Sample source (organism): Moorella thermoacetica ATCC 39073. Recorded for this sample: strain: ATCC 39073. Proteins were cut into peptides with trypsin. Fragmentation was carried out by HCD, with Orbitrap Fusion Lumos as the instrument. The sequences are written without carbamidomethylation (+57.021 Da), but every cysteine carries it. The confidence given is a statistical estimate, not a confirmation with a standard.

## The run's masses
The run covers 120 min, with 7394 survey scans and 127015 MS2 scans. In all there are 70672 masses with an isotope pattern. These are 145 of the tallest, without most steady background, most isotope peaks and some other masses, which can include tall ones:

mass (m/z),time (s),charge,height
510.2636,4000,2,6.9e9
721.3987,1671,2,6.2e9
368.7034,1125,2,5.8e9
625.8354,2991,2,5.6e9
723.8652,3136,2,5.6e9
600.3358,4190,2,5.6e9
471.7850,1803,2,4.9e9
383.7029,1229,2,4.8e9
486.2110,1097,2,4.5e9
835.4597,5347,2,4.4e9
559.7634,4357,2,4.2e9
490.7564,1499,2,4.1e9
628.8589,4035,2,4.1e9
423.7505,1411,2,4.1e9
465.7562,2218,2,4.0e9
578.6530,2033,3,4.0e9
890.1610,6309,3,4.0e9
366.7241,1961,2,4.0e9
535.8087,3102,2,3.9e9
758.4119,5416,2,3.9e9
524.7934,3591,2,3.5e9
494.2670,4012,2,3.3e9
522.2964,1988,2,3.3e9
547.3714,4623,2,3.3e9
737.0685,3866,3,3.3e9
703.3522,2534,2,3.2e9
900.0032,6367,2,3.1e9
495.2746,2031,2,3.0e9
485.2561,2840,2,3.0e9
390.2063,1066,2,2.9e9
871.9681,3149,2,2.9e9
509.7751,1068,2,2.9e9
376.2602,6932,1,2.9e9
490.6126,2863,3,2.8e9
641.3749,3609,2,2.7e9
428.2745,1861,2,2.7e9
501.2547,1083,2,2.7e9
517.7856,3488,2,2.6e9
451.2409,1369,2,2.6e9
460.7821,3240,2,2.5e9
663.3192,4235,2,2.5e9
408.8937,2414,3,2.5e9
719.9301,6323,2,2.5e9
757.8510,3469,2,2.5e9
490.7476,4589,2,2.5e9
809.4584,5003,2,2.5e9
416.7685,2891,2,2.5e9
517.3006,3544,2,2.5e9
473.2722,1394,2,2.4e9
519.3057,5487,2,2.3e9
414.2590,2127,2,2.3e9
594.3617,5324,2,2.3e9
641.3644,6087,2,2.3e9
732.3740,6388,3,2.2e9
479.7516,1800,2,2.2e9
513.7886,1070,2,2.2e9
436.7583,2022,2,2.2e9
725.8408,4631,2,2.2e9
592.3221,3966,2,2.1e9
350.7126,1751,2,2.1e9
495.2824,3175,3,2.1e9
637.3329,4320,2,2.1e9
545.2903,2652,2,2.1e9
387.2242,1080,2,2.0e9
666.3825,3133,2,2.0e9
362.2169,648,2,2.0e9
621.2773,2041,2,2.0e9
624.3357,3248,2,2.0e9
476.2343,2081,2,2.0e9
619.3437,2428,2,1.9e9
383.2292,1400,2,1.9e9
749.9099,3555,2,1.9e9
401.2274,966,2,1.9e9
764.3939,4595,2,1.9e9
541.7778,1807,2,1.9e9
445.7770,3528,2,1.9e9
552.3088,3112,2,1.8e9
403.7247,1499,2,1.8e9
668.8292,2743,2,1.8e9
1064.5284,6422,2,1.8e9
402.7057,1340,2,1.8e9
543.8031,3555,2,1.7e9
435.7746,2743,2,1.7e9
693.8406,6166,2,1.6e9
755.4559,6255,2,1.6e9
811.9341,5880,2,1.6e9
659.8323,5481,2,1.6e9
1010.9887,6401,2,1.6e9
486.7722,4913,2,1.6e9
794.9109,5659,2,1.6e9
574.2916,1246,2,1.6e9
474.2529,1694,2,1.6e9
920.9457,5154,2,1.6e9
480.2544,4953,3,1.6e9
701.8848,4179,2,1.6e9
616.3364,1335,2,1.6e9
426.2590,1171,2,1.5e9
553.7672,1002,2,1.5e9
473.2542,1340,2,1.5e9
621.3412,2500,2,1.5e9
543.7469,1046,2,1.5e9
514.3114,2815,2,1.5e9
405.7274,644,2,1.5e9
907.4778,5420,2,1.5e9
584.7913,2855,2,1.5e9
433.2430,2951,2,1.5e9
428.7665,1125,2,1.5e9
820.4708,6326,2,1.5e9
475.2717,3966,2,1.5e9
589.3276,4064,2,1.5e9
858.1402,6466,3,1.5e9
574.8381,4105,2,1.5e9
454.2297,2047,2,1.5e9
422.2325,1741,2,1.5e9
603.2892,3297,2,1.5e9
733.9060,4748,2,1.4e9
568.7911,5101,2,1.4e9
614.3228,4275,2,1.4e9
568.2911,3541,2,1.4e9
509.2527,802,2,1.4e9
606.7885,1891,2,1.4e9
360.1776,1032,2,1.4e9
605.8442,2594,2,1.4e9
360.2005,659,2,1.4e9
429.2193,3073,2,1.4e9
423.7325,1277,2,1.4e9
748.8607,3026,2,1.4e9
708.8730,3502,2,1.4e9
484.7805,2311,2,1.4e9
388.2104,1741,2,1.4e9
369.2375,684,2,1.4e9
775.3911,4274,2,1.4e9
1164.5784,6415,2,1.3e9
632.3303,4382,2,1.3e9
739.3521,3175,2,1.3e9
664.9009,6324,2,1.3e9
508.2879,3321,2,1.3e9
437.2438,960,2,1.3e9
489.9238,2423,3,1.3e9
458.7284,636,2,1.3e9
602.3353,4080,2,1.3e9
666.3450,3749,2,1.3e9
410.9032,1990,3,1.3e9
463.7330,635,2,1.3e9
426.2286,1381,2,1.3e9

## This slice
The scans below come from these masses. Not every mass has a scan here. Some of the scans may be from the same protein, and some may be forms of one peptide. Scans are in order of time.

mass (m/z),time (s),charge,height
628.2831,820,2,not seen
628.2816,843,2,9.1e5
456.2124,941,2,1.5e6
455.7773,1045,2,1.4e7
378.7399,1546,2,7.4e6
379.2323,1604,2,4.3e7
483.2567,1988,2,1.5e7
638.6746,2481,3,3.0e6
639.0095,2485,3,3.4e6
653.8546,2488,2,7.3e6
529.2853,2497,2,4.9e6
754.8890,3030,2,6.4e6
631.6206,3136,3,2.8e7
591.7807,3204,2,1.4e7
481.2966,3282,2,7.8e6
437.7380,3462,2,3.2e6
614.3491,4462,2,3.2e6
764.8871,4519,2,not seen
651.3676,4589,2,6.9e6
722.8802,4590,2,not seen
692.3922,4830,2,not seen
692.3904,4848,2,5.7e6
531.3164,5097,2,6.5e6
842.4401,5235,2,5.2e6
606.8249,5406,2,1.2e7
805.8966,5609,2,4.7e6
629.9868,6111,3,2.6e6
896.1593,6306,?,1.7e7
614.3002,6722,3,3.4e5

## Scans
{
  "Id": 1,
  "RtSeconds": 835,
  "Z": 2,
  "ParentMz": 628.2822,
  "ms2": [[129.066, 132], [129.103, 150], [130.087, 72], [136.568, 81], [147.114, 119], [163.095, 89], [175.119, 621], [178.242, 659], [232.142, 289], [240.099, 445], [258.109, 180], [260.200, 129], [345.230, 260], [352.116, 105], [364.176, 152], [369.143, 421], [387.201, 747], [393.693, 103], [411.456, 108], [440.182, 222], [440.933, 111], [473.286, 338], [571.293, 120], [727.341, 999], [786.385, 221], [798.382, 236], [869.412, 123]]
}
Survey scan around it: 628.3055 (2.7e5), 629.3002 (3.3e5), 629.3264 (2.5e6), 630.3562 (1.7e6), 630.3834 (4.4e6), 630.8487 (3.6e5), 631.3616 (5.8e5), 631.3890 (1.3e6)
Matched peaks: y1 175.119; y3 387.201; y7 727.341; y7++ 364.176; y8 798.382; y9 869.412; b2 258.109; b2-H2O 240.099; b3-H2O 369.143; b4-H2O 440.182; internal GA 129.066
Rank 1: EQEAAPGADPDR - 95%
Source protein: DNA topoisomerase (Moth_0349, Q2RLK6)

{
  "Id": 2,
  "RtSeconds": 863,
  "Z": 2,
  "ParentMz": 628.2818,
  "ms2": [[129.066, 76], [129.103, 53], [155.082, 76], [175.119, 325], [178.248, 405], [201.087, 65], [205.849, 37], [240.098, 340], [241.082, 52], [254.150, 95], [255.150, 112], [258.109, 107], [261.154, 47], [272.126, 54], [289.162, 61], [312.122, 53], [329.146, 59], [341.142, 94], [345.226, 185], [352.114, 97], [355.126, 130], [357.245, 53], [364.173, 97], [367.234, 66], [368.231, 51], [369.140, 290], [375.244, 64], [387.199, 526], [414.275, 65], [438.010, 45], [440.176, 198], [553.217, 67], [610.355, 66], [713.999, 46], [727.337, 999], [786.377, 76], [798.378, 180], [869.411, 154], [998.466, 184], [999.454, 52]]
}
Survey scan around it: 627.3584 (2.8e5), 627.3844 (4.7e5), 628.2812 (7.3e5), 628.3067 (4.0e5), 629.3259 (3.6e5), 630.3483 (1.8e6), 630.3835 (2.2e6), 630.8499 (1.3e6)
Same precursor as scan 1 and at about the same time. The peaks in common include that scan's b2, y1, y3, y7, y7++, y8 and y9.
Matched peaks: y1 175.119; y3 387.199; y7 727.337; y7++ 364.173; y8 798.378; y9 869.411; y10 998.466; b2 258.109; b2-H2O 240.098; b2-NH3 241.082; b3-H2O 369.140; b4-H2O 440.176; internal GA 129.066; internal PG 155.082; internal EA 201.087; internal EAA 272.126; internal QEA 329.146
Rank 1: EQEAAPGADPDR - 98%
Source protein: DNA topoisomerase (Moth_0349, Q2RLK6)

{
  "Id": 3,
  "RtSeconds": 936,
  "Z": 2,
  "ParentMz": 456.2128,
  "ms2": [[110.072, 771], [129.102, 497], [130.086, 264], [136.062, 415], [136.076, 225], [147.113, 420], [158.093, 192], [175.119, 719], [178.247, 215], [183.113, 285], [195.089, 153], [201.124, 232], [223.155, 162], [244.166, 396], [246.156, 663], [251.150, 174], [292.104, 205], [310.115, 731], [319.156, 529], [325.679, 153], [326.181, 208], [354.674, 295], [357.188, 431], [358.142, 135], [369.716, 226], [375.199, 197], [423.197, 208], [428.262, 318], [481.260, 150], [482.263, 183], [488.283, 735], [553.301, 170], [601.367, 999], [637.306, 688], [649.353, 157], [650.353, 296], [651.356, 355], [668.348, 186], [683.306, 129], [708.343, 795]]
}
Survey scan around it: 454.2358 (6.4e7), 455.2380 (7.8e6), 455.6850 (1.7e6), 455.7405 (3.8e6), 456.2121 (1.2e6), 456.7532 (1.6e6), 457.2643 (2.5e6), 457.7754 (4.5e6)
Matched peaks: y1 147.113; y2 244.166; y5 683.306; y1-H2O 129.102; y1-NH3 130.086; b3-H2O 358.142; a2 201.124; immonium Y 136.076
Rank 1: EVM(+15.99)EYPK - 70%
Source protein: DNA topoisomerase (Moth_0349, Q2RLK6), if the peptide is right

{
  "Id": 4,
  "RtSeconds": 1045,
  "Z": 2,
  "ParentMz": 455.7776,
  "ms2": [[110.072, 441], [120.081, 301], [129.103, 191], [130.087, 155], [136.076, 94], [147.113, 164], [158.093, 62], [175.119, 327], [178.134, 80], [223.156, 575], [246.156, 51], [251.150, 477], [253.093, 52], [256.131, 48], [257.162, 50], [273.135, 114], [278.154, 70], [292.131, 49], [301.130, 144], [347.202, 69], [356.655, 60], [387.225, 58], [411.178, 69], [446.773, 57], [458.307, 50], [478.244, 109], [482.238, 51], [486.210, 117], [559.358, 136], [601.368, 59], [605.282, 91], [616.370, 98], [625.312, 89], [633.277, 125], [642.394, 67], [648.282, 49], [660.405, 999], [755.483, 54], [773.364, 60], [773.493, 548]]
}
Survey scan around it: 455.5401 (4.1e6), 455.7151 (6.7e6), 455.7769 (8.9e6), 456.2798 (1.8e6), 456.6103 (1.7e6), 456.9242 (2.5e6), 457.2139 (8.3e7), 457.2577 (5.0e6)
Matched peaks: y1 175.119; y4 458.307; y5 559.358; y6 660.405; y7 773.493; b2 251.150; y1-NH3 158.093; y2-NH3 257.162; y6-H2O 642.394; y7-H2O 755.483; a2 223.156; p-H2O++ 446.773; internal LTTA 387.225; immonium H 110.072
Rank 1: HLTTALVR - 99%
Source protein: DNA topoisomerase (Moth_0349, Q2RLK6)

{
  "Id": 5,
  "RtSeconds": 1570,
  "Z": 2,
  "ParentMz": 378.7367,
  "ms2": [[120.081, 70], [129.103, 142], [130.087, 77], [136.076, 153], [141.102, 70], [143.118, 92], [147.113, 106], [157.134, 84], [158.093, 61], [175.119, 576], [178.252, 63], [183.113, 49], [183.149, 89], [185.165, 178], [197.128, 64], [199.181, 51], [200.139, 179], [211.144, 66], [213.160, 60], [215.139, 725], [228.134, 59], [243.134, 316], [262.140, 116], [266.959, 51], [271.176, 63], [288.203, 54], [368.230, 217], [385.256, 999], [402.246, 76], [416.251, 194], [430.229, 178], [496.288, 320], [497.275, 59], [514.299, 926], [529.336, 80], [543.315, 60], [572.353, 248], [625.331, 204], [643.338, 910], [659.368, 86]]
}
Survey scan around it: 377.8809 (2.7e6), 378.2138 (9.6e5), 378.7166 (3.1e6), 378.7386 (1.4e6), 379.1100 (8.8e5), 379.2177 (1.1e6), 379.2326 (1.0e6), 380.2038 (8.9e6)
Matched peaks: y1 147.113; y4 416.251; y5 529.336; b2 228.134; y1-H2O 129.103; y1-NH3 130.087; a2 200.139
Rank 1: NLLPTAK - 60%
Source protein: DNA topoisomerase (Moth_0349, Q2RLK6), if the peptide is right

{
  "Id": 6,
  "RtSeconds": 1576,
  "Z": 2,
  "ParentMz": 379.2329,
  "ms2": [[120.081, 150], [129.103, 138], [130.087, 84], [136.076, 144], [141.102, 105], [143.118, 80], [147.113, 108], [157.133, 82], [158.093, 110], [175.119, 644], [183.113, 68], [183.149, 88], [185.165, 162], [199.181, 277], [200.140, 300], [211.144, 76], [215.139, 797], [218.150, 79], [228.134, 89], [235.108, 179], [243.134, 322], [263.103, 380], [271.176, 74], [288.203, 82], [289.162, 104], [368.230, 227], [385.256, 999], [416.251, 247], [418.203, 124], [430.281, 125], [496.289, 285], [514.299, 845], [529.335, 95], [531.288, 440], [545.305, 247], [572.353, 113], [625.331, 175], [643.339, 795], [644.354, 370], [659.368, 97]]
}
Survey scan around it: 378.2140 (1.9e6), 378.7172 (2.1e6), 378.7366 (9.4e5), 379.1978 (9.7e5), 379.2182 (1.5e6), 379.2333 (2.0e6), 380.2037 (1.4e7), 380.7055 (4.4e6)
Matched peaks: y1 147.113; y2 218.150; y4 416.251; y5 529.335; b2 228.134; y1-H2O 129.103; y1-NH3 130.087; a2 200.140
Rank 1: NLLPTAK at M+1 - 70%; or LILEGGR - 15%
Source protein: DNA topoisomerase (Moth_0349, Q2RLK6), if the peptide is right

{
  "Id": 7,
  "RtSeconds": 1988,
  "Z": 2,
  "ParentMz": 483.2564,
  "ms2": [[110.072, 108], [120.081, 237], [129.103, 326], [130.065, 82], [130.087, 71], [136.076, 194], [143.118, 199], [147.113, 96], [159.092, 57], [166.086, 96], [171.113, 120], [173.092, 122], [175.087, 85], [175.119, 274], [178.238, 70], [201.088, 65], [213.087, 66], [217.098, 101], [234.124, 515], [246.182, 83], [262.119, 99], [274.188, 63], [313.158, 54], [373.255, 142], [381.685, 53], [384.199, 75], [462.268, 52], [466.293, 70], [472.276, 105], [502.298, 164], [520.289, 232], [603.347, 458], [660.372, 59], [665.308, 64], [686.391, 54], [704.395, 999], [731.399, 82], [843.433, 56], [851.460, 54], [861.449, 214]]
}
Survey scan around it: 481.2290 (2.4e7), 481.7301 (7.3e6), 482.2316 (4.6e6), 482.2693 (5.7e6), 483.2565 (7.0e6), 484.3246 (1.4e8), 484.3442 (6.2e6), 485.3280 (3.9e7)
Matched peaks: y1 175.119; y2 274.188; y3 373.255; y4 502.298; y5 603.347; y6 704.395; y7 851.460; b2 262.119; a2 234.124; immonium F 120.081
Rank 1: NFTTEVVR - 99%
Source protein: DNA topoisomerase (Moth_0349, Q2RLK6)

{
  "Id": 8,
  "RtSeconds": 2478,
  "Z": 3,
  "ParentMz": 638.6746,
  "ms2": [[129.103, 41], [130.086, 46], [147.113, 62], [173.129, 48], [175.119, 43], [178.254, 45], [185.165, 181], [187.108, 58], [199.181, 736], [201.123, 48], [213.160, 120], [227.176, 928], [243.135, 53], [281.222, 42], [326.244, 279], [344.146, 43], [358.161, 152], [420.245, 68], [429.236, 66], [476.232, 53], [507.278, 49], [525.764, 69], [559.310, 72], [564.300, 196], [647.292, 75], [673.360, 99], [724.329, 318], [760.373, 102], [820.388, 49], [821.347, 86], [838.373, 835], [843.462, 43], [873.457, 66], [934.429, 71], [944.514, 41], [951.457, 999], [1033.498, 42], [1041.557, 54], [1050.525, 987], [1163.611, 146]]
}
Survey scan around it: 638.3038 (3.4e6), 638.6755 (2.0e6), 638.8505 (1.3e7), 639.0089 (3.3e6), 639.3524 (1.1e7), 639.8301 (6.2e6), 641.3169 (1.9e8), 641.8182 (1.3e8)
Matched peaks: y1 147.113; y5 559.310; y6 673.360; y8 843.462; y9 944.514; y10 1041.557; b2 187.108; b6 647.292; b7 760.373; b8 873.457; y1-H2O 129.103; y1-NH3 130.086
Rank 1: VSDHHALIPTAVNPDLSK - 90%
Source protein: DNA topoisomerase (Moth_0349, Q2RLK6)
Probable second peptide in the scan: ILVLNCGSSSVK [z=2] - b2 227.176; b3 326.244; y4 420.245; y5 507.278; y6 564.300; y7 724.329; y8 838.373; y9 951.457; y10 1050.525; y11 1163.611

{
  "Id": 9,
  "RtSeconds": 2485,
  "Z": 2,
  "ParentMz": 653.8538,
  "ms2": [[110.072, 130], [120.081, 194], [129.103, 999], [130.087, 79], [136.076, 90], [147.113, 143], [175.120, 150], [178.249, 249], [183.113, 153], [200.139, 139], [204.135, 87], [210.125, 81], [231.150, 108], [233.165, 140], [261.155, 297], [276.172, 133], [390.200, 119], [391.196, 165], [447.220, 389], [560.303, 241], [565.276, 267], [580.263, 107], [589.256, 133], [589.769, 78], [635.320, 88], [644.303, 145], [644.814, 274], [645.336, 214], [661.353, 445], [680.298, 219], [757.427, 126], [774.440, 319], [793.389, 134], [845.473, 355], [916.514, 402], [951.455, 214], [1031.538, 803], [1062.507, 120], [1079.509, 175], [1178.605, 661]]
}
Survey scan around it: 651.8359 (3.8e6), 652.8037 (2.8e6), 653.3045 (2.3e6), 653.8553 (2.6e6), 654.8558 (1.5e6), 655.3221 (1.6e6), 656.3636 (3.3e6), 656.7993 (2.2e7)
Matched peaks: y1 147.113; y2 204.135; y3 261.155; y4 390.200; y5 447.220; y6 560.303; y7 661.353; y8 774.440; y9 845.473; y10 916.514; y11 1031.538; y12 1178.605; b2 276.172; b3 391.196; y1-H2O 129.103; y1-NH3 130.087; p-NH3++ 645.336; immonium F 120.081
Rank 1: KFDAALTLGEGGK - 99%
Source protein: DNA topoisomerase (Moth_0349, Q2RLK6)

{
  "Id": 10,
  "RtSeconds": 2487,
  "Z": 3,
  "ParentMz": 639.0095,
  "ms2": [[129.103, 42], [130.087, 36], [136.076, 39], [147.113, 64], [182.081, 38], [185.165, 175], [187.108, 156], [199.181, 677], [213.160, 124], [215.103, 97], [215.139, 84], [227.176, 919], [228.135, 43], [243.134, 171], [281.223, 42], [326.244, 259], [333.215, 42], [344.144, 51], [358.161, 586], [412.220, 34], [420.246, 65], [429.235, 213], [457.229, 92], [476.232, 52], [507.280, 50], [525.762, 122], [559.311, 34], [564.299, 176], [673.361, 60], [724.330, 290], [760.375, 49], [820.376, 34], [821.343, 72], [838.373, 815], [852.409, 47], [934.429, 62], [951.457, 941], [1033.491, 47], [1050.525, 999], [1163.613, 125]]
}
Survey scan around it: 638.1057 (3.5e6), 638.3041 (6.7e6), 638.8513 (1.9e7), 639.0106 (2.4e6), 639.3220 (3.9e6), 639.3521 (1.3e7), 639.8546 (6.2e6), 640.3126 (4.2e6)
Matched peaks: y1 147.113; y5 559.311; b2 187.108; b7 760.375; y1-H2O 129.103; y1-NH3 130.087
Rank 1: VSDHHALIPTAVNPDLSK at M+1 - 70%
Source protein: DNA topoisomerase (Moth_0349, Q2RLK6), if the peptide is right

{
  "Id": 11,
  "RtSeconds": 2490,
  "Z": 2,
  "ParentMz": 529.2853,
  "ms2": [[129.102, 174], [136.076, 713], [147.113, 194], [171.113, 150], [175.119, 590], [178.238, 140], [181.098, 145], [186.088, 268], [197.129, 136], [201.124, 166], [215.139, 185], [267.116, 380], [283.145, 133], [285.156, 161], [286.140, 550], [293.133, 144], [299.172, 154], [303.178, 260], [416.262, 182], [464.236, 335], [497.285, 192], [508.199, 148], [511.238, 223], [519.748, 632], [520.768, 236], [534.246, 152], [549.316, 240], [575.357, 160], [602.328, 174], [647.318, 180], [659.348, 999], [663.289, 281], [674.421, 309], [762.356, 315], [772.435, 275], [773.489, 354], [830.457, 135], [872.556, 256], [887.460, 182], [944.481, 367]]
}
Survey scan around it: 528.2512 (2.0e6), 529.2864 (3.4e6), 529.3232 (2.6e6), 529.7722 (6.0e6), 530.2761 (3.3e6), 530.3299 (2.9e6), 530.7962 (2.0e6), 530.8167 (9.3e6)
Matched peaks: y1 175.119; y2 303.178; y3 416.262; y5 602.328; y6 659.348; y7 772.435; y8 887.460; y9 944.481; b2 171.113; b3 286.140; p-NH3++ 520.768
Rank 1: LGDLGADIQR - 99%
Source protein: UDP-N-acetylglucosamine 1-carboxyvinyltransferase (murA, Q2RK76)

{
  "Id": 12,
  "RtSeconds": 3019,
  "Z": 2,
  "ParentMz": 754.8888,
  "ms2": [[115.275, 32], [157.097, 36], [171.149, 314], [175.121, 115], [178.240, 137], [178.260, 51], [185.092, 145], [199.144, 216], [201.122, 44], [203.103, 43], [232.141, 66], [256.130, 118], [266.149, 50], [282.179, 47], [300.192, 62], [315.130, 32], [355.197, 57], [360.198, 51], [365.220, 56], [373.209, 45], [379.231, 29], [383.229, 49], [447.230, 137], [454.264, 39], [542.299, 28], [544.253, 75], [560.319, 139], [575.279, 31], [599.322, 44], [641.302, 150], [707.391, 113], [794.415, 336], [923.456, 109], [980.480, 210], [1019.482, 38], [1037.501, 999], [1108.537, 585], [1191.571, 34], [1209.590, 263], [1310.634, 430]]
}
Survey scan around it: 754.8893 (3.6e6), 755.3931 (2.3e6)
Matched peaks: y1 175.121; y2 232.141; y3 360.198; y4 447.230; y5 560.319; y6 707.391; y7 794.415; y8 923.456; y9 980.480; y10 1037.501; y11 1108.537; y12 1209.590; y13 1310.634; b2 199.144; b3 300.192; y5-H2O 542.299; y10-H2O 1019.482; y12-H2O 1191.571; b3-H2O 282.179; b4-H2O 383.229; b5-H2O 454.264; a2 171.149; internal TT-H2O 185.092; internal VT 201.122; internal TT 203.103; internal AGGE 315.130; internal VTTA 373.209
Rank 1: VVTTAGGESFLSQGR - 99%
Source protein: DNA topoisomerase (Moth_0349, Q2RLK6)

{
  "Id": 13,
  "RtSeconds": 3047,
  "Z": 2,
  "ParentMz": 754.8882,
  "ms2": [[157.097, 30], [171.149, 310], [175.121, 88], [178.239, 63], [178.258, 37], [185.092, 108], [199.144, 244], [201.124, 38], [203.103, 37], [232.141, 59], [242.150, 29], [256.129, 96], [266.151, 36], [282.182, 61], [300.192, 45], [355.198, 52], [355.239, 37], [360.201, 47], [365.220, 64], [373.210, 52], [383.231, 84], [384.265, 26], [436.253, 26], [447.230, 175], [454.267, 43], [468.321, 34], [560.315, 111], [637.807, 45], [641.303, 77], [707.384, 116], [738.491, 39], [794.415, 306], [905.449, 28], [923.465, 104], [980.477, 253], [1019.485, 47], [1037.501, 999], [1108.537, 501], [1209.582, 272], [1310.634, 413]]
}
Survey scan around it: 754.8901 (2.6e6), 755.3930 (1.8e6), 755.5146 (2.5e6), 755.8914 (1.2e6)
Same precursor as scan 12 and at about the same time. Recurring here: that scan's y6, y7, y8, y9, y10, y11, y12 and y13.
Matched peaks: y1 175.121; y2 232.141; y3 360.201; y4 447.230; y5 560.315; y6 707.384; y7 794.415; y8 923.465; y9 980.477; y10 1037.501; y11 1108.537; y12 1209.582; y13 1310.634; b2 199.144; b3 300.192; y8-H2O 905.449; y10-H2O 1019.485; b3-H2O 282.182; b4-H2O 383.231; b5-H2O 454.267; a2 171.149; internal TT-H2O 185.092; internal VT 201.124; internal TT 203.103; internal VTTA 373.210
Rank 1: VVTTAGGESFLSQGR - 99%
Source protein: DNA topoisomerase (Moth_0349, Q2RLK6)

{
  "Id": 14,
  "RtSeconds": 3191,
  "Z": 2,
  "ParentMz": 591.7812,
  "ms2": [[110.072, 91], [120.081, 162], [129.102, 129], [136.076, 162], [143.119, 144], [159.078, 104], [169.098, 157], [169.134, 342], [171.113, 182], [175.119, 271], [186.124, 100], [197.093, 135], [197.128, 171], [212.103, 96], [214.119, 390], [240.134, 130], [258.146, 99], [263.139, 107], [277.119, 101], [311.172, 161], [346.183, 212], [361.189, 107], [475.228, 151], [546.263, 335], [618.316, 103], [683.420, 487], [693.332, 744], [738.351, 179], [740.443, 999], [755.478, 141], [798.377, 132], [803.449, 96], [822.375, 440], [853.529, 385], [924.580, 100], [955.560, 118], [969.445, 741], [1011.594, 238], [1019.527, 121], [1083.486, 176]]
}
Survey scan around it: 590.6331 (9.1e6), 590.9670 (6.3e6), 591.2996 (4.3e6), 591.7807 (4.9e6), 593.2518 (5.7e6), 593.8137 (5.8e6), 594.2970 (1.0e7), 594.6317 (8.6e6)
Matched peaks: y1 175.119; y3 346.183; y4 475.228; y5 546.263; y6 693.332; y7 822.375; y8 969.445; y9 1083.486; b2 214.119; b3 361.189; b2-NH3 197.093; a2 186.124; internal FE 277.119; immonium F 120.081
Rank 1: VNFEFAEGNR - 99%
Source protein: DNA topoisomerase (Moth_0349, Q2RLK6)
Probable second peptide in the scan: VASALGPALAGVR [z=2] - b2 171.113; b3 258.146; y7 683.420; y8 740.443; y9 853.529; y11 1011.594

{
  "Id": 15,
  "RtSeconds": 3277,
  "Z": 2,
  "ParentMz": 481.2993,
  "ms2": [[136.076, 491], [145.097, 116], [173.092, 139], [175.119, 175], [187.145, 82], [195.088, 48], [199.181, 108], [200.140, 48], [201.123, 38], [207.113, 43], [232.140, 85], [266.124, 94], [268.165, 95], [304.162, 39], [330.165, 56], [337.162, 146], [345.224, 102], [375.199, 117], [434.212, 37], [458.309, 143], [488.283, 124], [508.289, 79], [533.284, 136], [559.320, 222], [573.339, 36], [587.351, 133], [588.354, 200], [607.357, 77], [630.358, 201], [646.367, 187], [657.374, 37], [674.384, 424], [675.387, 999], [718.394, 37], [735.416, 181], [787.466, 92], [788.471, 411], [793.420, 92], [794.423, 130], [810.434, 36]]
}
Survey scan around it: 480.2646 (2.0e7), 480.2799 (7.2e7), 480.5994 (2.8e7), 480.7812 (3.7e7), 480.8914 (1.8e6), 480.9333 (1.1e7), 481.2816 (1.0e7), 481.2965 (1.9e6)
Matched peaks: y1 175.119; y4 508.289; y5 607.357; y6 735.416; b6 674.384; b7 787.466; y6-NH3 718.394; a2 199.181; immonium Y 136.076
Rank 1: LIQVGYLR - 90%
Source protein: DNA topoisomerase (Moth_0349, Q2RLK6)
Probable second peptide in the scan: GHAAPVLYAALAER [z=3] - b2 195.088; b3 266.124; y2 304.162; b4 337.162; y3 375.199; b5 434.212; y4 488.283; b6 533.284; y5 559.320; y6 630.358; b7 646.367; y7 793.420

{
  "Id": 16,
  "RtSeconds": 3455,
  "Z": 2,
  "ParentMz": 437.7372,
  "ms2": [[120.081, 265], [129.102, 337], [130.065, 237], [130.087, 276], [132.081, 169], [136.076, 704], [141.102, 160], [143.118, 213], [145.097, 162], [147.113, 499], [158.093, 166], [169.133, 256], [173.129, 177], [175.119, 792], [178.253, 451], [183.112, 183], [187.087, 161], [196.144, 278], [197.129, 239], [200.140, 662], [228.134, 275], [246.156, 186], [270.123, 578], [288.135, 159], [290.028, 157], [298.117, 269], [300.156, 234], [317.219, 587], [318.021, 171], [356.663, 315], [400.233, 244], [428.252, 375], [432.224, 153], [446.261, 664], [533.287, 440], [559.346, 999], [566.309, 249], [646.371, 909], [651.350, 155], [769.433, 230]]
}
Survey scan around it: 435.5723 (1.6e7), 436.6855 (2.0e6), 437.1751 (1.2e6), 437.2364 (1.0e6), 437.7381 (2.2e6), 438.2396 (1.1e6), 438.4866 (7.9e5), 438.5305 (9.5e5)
Matched peaks: y1 147.113; y3 317.219; y4 446.261; y5 559.346; y1-H2O 129.102; y1-NH3 130.087; y4-H2O 428.252; b2-H2O 298.117; a2 288.135; internal LEG 300.156
Rank 1: EWLEGIK - 90%
Source protein: DNA topoisomerase (Moth_0349, Q2RLK6)

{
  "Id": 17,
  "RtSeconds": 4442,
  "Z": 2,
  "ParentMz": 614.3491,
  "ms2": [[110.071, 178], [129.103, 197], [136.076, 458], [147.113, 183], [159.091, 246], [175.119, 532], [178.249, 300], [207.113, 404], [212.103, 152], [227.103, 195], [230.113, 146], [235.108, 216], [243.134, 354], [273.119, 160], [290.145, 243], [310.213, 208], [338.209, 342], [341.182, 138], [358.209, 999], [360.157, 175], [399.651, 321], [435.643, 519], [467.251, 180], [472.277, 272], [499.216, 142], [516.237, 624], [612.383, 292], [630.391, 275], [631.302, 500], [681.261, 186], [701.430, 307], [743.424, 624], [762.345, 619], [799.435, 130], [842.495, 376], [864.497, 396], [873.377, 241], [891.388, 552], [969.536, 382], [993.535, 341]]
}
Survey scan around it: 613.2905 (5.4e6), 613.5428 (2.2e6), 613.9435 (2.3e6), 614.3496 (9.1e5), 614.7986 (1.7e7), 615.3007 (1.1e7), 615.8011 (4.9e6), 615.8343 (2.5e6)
Matched peaks: y1 175.119; y6 612.383; y7 743.424; y8 842.495; b3 273.119
Rank 1: ASNLVMGPLLGR - 90%
Source protein: UDP-N-acetylglucosamine 1-carboxyvinyltransferase (murA, Q2RK76)
Probable second peptide in the scan: AYEYASLLAAR [z=2] - b2 235.108; y6 630.391; y7 701.430; y8 864.497; y9 993.535

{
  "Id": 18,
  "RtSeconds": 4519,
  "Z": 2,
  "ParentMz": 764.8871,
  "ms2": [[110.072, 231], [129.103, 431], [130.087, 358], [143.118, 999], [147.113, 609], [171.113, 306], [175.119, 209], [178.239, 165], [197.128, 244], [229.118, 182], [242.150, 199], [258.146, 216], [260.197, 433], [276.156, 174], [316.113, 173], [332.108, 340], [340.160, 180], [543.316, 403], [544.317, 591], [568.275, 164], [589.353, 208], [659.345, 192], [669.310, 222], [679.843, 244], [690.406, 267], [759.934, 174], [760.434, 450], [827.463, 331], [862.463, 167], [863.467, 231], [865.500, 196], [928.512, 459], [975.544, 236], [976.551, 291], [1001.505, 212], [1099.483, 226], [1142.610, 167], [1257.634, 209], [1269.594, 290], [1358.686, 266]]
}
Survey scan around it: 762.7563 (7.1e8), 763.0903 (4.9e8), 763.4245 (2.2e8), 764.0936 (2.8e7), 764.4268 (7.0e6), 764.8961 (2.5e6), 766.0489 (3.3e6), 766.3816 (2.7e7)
Matched peaks: y1 175.119; y7 659.345; y10 1001.505; a2 129.103; a3 258.146
Rank 1: VGEELDNLAAAAEAR - 50%; or GSTPASPANTTPADLK at M+1 - 15%
Source protein: DNA topoisomerase (Moth_0349, Q2RLK6), if the peptide is right

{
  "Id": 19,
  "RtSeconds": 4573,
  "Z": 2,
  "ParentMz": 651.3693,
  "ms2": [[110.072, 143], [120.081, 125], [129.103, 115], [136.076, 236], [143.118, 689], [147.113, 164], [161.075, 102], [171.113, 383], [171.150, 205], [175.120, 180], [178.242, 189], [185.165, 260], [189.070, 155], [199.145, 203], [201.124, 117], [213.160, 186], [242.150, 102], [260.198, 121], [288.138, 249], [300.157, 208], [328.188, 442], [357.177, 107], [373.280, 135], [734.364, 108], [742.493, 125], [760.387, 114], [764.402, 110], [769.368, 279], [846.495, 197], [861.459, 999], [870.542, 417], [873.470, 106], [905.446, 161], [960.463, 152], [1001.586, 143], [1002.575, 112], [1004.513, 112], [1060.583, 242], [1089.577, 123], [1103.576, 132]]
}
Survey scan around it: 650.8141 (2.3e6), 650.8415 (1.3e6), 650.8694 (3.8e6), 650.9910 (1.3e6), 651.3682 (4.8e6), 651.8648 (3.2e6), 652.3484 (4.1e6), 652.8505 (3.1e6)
Matched peaks: y1 175.120; y8 846.495; y10 1060.583; b2 242.150; b3 357.177
Rank 1: LQDVSVMAAVIR - 70%
Source protein: UDP-N-acetylglucosamine 1-carboxyvinyltransferase (murA, Q2RK76), if the peptide is right

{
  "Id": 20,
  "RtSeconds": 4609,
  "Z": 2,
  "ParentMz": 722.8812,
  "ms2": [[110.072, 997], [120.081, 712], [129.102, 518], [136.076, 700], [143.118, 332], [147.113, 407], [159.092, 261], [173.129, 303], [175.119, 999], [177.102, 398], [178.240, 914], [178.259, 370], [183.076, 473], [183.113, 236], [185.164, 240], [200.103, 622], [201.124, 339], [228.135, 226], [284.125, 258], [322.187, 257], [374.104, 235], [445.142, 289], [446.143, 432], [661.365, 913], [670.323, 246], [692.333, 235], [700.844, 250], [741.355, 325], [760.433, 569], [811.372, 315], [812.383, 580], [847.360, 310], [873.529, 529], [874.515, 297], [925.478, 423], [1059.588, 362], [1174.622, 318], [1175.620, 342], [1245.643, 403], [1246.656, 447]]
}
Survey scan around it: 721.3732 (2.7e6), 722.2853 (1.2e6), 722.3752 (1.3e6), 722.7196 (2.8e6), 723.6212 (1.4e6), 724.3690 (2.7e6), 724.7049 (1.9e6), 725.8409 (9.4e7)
Matched peaks: y1 175.119; y6 661.365; y7 760.433; y9 1059.588; y10 1174.622; b2 200.103; b2-NH3 183.076; immonium W 159.092; y10 13C 1175.620
Rank 1: AQADWLVGINTTR - 99%
Source protein: DNA topoisomerase (Moth_0349, Q2RLK6)

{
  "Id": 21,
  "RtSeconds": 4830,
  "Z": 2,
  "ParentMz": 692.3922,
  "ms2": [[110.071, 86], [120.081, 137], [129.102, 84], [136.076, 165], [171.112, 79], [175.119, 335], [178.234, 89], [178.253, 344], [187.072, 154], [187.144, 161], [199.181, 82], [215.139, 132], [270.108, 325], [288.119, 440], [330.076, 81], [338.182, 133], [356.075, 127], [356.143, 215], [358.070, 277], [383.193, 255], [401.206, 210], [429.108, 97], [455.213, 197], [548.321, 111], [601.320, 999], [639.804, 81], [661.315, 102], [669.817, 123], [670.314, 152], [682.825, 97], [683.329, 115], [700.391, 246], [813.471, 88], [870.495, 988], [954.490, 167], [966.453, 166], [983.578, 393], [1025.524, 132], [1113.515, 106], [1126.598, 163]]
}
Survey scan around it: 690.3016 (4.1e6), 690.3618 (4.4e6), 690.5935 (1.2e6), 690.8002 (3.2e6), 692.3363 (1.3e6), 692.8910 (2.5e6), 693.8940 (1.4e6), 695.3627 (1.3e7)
Matched peaks: y5 601.320; y6 700.391; y7 813.471; y8 870.495; y9 983.578; b2 187.072; b3 288.119; b4 401.206; y1-H2O 129.102; b3-H2O 270.108; b4-H2O 383.193; internal IG 171.112; internal TL-CO 187.144; internal TL 215.139; internal PEE 356.143; internal VPEE 455.213
Rank 1: GETLIGLVPEEVK - 99%
Source protein: DNA topoisomerase (Moth_0349, Q2RLK6)

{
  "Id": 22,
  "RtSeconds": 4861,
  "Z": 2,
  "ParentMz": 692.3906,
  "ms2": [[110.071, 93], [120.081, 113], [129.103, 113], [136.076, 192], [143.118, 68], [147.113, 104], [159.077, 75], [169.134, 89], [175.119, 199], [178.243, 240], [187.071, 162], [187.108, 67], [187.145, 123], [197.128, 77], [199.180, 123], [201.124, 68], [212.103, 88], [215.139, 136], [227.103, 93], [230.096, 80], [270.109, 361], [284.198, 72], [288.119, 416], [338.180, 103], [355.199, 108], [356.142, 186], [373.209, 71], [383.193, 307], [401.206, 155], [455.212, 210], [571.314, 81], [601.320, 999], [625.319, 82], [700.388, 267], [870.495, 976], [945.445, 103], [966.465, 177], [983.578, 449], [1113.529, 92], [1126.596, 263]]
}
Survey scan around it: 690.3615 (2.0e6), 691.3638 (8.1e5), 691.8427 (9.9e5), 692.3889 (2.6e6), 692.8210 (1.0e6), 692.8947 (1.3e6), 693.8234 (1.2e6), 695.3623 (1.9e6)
The same precursor as scan 21. Recurring here: that scan's b2, b3, b4, y5, y6, y8 and y9.
Matched peaks: y1 147.113; y5 601.320; y6 700.388; y8 870.495; y9 983.578; b2 187.071; b3 288.119; b4 401.206; b6 571.314; y1-H2O 129.103; b3-H2O 270.109; b4-H2O 383.193; a2 159.077; a4 373.209; internal VP-CO 169.134; internal TL-CO 187.145; internal VP 197.128; internal TL 215.139; internal PE 227.103; internal LIG 284.198; internal VPEE 455.212
Rank 1: GETLIGLVPEEVK - 99%
Source protein: DNA topoisomerase (Moth_0349, Q2RLK6)

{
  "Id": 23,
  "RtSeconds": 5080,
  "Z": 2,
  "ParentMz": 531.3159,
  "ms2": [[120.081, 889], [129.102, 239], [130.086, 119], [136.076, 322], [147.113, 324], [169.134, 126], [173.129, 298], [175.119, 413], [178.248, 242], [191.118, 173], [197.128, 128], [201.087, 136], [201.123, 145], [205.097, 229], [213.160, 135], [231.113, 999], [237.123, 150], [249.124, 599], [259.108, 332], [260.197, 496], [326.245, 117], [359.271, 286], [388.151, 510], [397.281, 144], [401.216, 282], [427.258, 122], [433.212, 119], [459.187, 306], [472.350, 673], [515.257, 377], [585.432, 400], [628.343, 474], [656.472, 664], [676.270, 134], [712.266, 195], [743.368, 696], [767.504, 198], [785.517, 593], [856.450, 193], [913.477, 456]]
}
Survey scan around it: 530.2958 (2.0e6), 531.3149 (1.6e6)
Matched peaks: y1 147.113; y2 260.197; y4 472.350; y5 585.432; y6 656.472; y7 785.517; y1-H2O 129.102; y1-NH3 130.086; y7-H2O 767.504; b2-H2O 259.108; b3-H2O 388.151; b4-H2O 459.187; a2 249.124; internal EA 201.087; internal LV 213.160; internal ILV 326.245; internal AILV 397.281; internal EAIL 427.258; immonium F 120.081
Rank 1: EFEAILVLK - 99%
Source protein: DNA topoisomerase (Moth_0349, Q2RLK6)

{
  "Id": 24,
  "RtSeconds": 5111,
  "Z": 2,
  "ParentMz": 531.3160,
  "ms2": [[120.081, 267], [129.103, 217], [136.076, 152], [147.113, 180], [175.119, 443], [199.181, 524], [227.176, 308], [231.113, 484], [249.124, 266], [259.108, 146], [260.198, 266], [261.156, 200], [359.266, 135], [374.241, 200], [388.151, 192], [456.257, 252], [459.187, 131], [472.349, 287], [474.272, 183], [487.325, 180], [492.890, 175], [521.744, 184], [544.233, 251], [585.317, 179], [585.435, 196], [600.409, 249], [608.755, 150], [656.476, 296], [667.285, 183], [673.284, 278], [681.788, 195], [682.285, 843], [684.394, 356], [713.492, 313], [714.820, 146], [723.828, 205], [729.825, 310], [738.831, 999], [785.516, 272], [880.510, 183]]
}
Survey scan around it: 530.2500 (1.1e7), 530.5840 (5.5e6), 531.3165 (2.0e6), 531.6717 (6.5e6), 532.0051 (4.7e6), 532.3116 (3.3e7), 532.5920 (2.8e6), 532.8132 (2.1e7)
Same precursor as scan 23. The peaks in common include that scan's y1, y2, y4, y5, y6 and y7.
Matched peaks: y1 147.113; y2 260.198; y3 359.266; y4 472.349; y5 585.435; y6 656.476; y7 785.516; y1-H2O 129.103; b2-H2O 259.108; b3-H2O 388.151; b4-H2O 459.187; a2 249.124; immonium F 120.081
Rank 1: EFEAILVLK - 99%
Source protein: DNA topoisomerase (Moth_0349, Q2RLK6)
Probable second peptide in the scan: LKEVDVPVILILNK [z=3] - y2 261.156; y3 374.241; y4 487.325; y5 600.409; b6 684.394; y6 713.492

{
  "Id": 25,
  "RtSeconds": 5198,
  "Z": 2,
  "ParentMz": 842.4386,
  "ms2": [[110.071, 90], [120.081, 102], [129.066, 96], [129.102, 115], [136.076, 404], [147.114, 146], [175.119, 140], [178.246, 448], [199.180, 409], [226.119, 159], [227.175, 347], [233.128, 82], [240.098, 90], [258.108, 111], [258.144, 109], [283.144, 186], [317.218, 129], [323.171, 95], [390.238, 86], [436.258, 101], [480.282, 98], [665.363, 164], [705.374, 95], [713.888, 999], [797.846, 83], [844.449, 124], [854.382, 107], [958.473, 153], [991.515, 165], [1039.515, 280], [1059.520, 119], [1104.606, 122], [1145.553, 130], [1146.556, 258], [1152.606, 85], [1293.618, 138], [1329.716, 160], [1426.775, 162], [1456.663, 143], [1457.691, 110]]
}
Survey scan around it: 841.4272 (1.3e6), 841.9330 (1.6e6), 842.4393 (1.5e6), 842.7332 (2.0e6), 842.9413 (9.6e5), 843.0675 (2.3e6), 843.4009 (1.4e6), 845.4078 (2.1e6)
Matched peaks: y1 147.114; y7 844.449; y8 991.515; y9 1104.606; y11 1329.716; y11++ 665.363; y12 1426.775; y12++ 713.888; b2 258.108; y1-H2O 129.102; y2-NH3 258.144; y12-NH3++ 705.374; b2-H2O 240.098; internal QPP 323.171; internal PPQL 436.258; immonium F 120.081
Rank 1: EQPPQLFNLNDLQK - 90%
Source protein: DNA topoisomerase (Moth_0349, Q2RLK6)
Probable second peptide in the scan: LIYFSTGSTTMYGLK [z=2] - b2 227.175; y3 317.218; b3 390.238; y4 480.282; y11 1145.553

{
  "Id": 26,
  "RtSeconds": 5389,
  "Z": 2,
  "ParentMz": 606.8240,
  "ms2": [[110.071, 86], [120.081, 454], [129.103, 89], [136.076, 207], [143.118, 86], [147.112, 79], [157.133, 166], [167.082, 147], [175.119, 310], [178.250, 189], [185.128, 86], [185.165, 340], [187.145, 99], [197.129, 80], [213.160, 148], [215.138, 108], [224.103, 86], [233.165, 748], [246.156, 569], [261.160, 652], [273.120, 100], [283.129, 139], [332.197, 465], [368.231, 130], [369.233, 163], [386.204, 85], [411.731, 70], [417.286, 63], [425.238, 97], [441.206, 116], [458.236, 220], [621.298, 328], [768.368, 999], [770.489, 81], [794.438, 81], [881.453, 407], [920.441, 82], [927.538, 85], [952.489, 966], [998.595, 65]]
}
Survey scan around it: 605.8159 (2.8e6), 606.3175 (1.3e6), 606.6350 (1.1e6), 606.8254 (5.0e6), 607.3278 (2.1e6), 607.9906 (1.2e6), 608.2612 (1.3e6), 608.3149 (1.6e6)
Matched peaks: y1 175.119; y2 246.156; y4 458.236; y5 621.298; y6 768.368; y7 881.453; y8 952.489; b2 261.160; b3 332.197; y4-NH3 441.206; a2 233.165; internal LA-CO 157.133; internal LA 185.128; immonium F 120.081; immonium Y 136.076
Rank 1: FLAIFYPDAR - 99%
Source protein: DNA topoisomerase (Moth_0349, Q2RLK6)

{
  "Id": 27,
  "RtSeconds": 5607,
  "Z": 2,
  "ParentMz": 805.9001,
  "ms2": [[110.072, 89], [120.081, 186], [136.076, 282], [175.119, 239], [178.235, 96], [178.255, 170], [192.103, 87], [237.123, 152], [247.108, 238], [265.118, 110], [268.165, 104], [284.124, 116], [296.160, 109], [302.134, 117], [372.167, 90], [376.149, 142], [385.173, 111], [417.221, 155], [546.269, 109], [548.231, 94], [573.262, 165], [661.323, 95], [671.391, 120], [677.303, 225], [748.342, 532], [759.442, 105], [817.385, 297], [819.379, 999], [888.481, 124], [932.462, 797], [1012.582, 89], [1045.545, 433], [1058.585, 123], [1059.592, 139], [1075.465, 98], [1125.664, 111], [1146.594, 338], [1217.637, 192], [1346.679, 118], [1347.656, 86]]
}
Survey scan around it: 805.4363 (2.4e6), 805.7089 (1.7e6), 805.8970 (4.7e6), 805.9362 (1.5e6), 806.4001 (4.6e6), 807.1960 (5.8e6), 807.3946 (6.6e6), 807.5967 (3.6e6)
Matched peaks: y1 175.119; y4 417.221; y5 546.269; y6 677.303; y7 748.342; y8 819.379; y9 932.462; y10 1045.545; y11 1146.594; y12 1217.637; y13 1346.679; b2 265.118; b2-H2O 247.108; b3-H2O 376.149; b5-H2O 548.231; b6-H2O 661.323; a2 237.123; internal TEA-H2O 284.124; internal TEA 302.134; immonium Y 136.076
Rank 1: YTEATLLAAMENAGR - 99%
Source protein: DNA topoisomerase (Moth_0349, Q2RLK6)
Probable second peptide in the scan: YAHVTFFFNGGVEEPFPGEDR [z=3] - b3 372.167; y5 573.262; y7 817.385; y9 1075.465

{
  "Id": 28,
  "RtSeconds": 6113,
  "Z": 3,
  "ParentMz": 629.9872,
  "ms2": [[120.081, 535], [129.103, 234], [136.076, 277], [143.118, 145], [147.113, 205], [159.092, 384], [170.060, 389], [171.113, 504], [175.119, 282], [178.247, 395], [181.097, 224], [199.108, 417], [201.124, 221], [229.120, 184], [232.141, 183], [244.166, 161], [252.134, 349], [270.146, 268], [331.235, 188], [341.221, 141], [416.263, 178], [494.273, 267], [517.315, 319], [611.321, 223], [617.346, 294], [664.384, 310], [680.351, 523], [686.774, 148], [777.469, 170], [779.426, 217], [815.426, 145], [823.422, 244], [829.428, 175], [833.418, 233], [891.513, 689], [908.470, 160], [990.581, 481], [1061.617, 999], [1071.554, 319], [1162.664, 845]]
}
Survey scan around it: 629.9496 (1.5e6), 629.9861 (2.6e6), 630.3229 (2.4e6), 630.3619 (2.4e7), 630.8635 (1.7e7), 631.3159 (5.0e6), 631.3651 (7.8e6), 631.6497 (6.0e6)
Matched peaks: y1 175.119; y4 494.273; y5 680.351; y6 779.426; y7 908.470; b7 833.418; immonium F 120.081; immonium Y 136.076; immonium W 159.092
Rank 1: AFKPEPYFEVWATFR - 90%
Source protein: DNA topoisomerase (Moth_0349, Q2RLK6)

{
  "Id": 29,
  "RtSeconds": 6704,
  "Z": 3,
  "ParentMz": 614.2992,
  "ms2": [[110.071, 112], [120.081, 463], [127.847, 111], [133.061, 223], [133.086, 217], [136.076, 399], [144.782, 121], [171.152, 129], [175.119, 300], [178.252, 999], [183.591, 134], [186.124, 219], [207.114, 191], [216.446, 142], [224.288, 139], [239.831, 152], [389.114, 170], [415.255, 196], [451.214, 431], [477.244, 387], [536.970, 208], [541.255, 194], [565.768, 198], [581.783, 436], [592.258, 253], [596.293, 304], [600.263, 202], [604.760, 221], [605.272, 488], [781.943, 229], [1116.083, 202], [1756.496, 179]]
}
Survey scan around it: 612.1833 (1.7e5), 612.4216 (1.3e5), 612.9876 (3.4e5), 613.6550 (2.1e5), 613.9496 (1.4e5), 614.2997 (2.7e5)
Matched peaks: -
Rank 1: none found

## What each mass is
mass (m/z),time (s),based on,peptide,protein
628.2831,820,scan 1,EQEAAPGADPDR,DNA topoisomerase (Q2RLK6)
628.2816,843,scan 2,EQEAAPGADPDR,DNA topoisomerase (Q2RLK6)
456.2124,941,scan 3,EVM(+15.99)EYPK (uncertain),"DNA topoisomerase (Q2RLK6), if the peptide is right"
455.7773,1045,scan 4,HLTTALVR,DNA topoisomerase (Q2RLK6)
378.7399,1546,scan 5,NLLPTAK (uncertain),"DNA topoisomerase (Q2RLK6), if the peptide is right"
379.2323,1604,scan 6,NLLPTAK at M+1 (uncertain),"DNA topoisomerase (Q2RLK6), if the peptide is right"
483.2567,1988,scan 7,NFTTEVVR,DNA topoisomerase (Q2RLK6)
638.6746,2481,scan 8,VSDHHALIPTAVNPDLSK,DNA topoisomerase (Q2RLK6)
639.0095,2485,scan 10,VSDHHALIPTAVNPDLSK at M+1 (uncertain),"DNA topoisomerase (Q2RLK6), if the peptide is right"
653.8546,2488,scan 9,KFDAALTLGEGGK,DNA topoisomerase (Q2RLK6)
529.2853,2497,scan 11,LGDLGADIQR,murA
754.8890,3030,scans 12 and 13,VVTTAGGESFLSQGR,DNA topoisomerase (Q2RLK6)
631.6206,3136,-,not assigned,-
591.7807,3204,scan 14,VNFEFAEGNR,DNA topoisomerase (Q2RLK6)
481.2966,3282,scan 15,LIQVGYLR,DNA topoisomerase (Q2RLK6)
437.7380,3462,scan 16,EWLEGIK,DNA topoisomerase (Q2RLK6)
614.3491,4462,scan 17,ASNLVMGPLLGR,murA
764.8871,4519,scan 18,VGEELDNLAAAAEAR (only a guess),"DNA topoisomerase (Q2RLK6), if the peptide is right"
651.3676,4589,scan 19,LQDVSVMAAVIR (uncertain),"murA, if the peptide is right"
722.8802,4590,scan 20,AQADWLVGINTTR,DNA topoisomerase (Q2RLK6)
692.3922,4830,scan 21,GETLIGLVPEEVK,DNA topoisomerase (Q2RLK6)
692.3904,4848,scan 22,GETLIGLVPEEVK,DNA topoisomerase (Q2RLK6)
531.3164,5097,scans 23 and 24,EFEAILVLK,DNA topoisomerase (Q2RLK6)
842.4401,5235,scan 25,EQPPQLFNLNDLQK,DNA topoisomerase (Q2RLK6)
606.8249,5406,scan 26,FLAIFYPDAR,DNA topoisomerase (Q2RLK6)
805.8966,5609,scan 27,YTEATLLAAMENAGR,DNA topoisomerase (Q2RLK6)
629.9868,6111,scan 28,AFKPEPYFEVWATFR,DNA topoisomerase (Q2RLK6)
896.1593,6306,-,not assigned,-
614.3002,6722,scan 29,not assigned,-

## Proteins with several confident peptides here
- Scans 1, 2, 4, 7, 8, 9, 12, 13, 14, 15, 16, 20, 21, 22, 23, 24, 25, 26, 27 and 28: 16 peptides of DNA topoisomerase (Moth_0349, Q2RLK6). These scans cover residues 65-77, 109-123, 171-184, 220-227, 264-281, 297-306, 312-326, 382-396, 426-433, 445-457, 481-495, 499-510, 579-601 and 670-678 of its 689 residues. Scans 3, 5, 6, 10 and 18 may belong here too.
- Scans 11 and 17: 2 peptides of UDP-N-acetylglucosamine 1-carboxyvinyltransferase (murA, Q2RK76). These scans cover residues 93-104 and 405-414 of its 418 residues. Scan 19 may belong here too.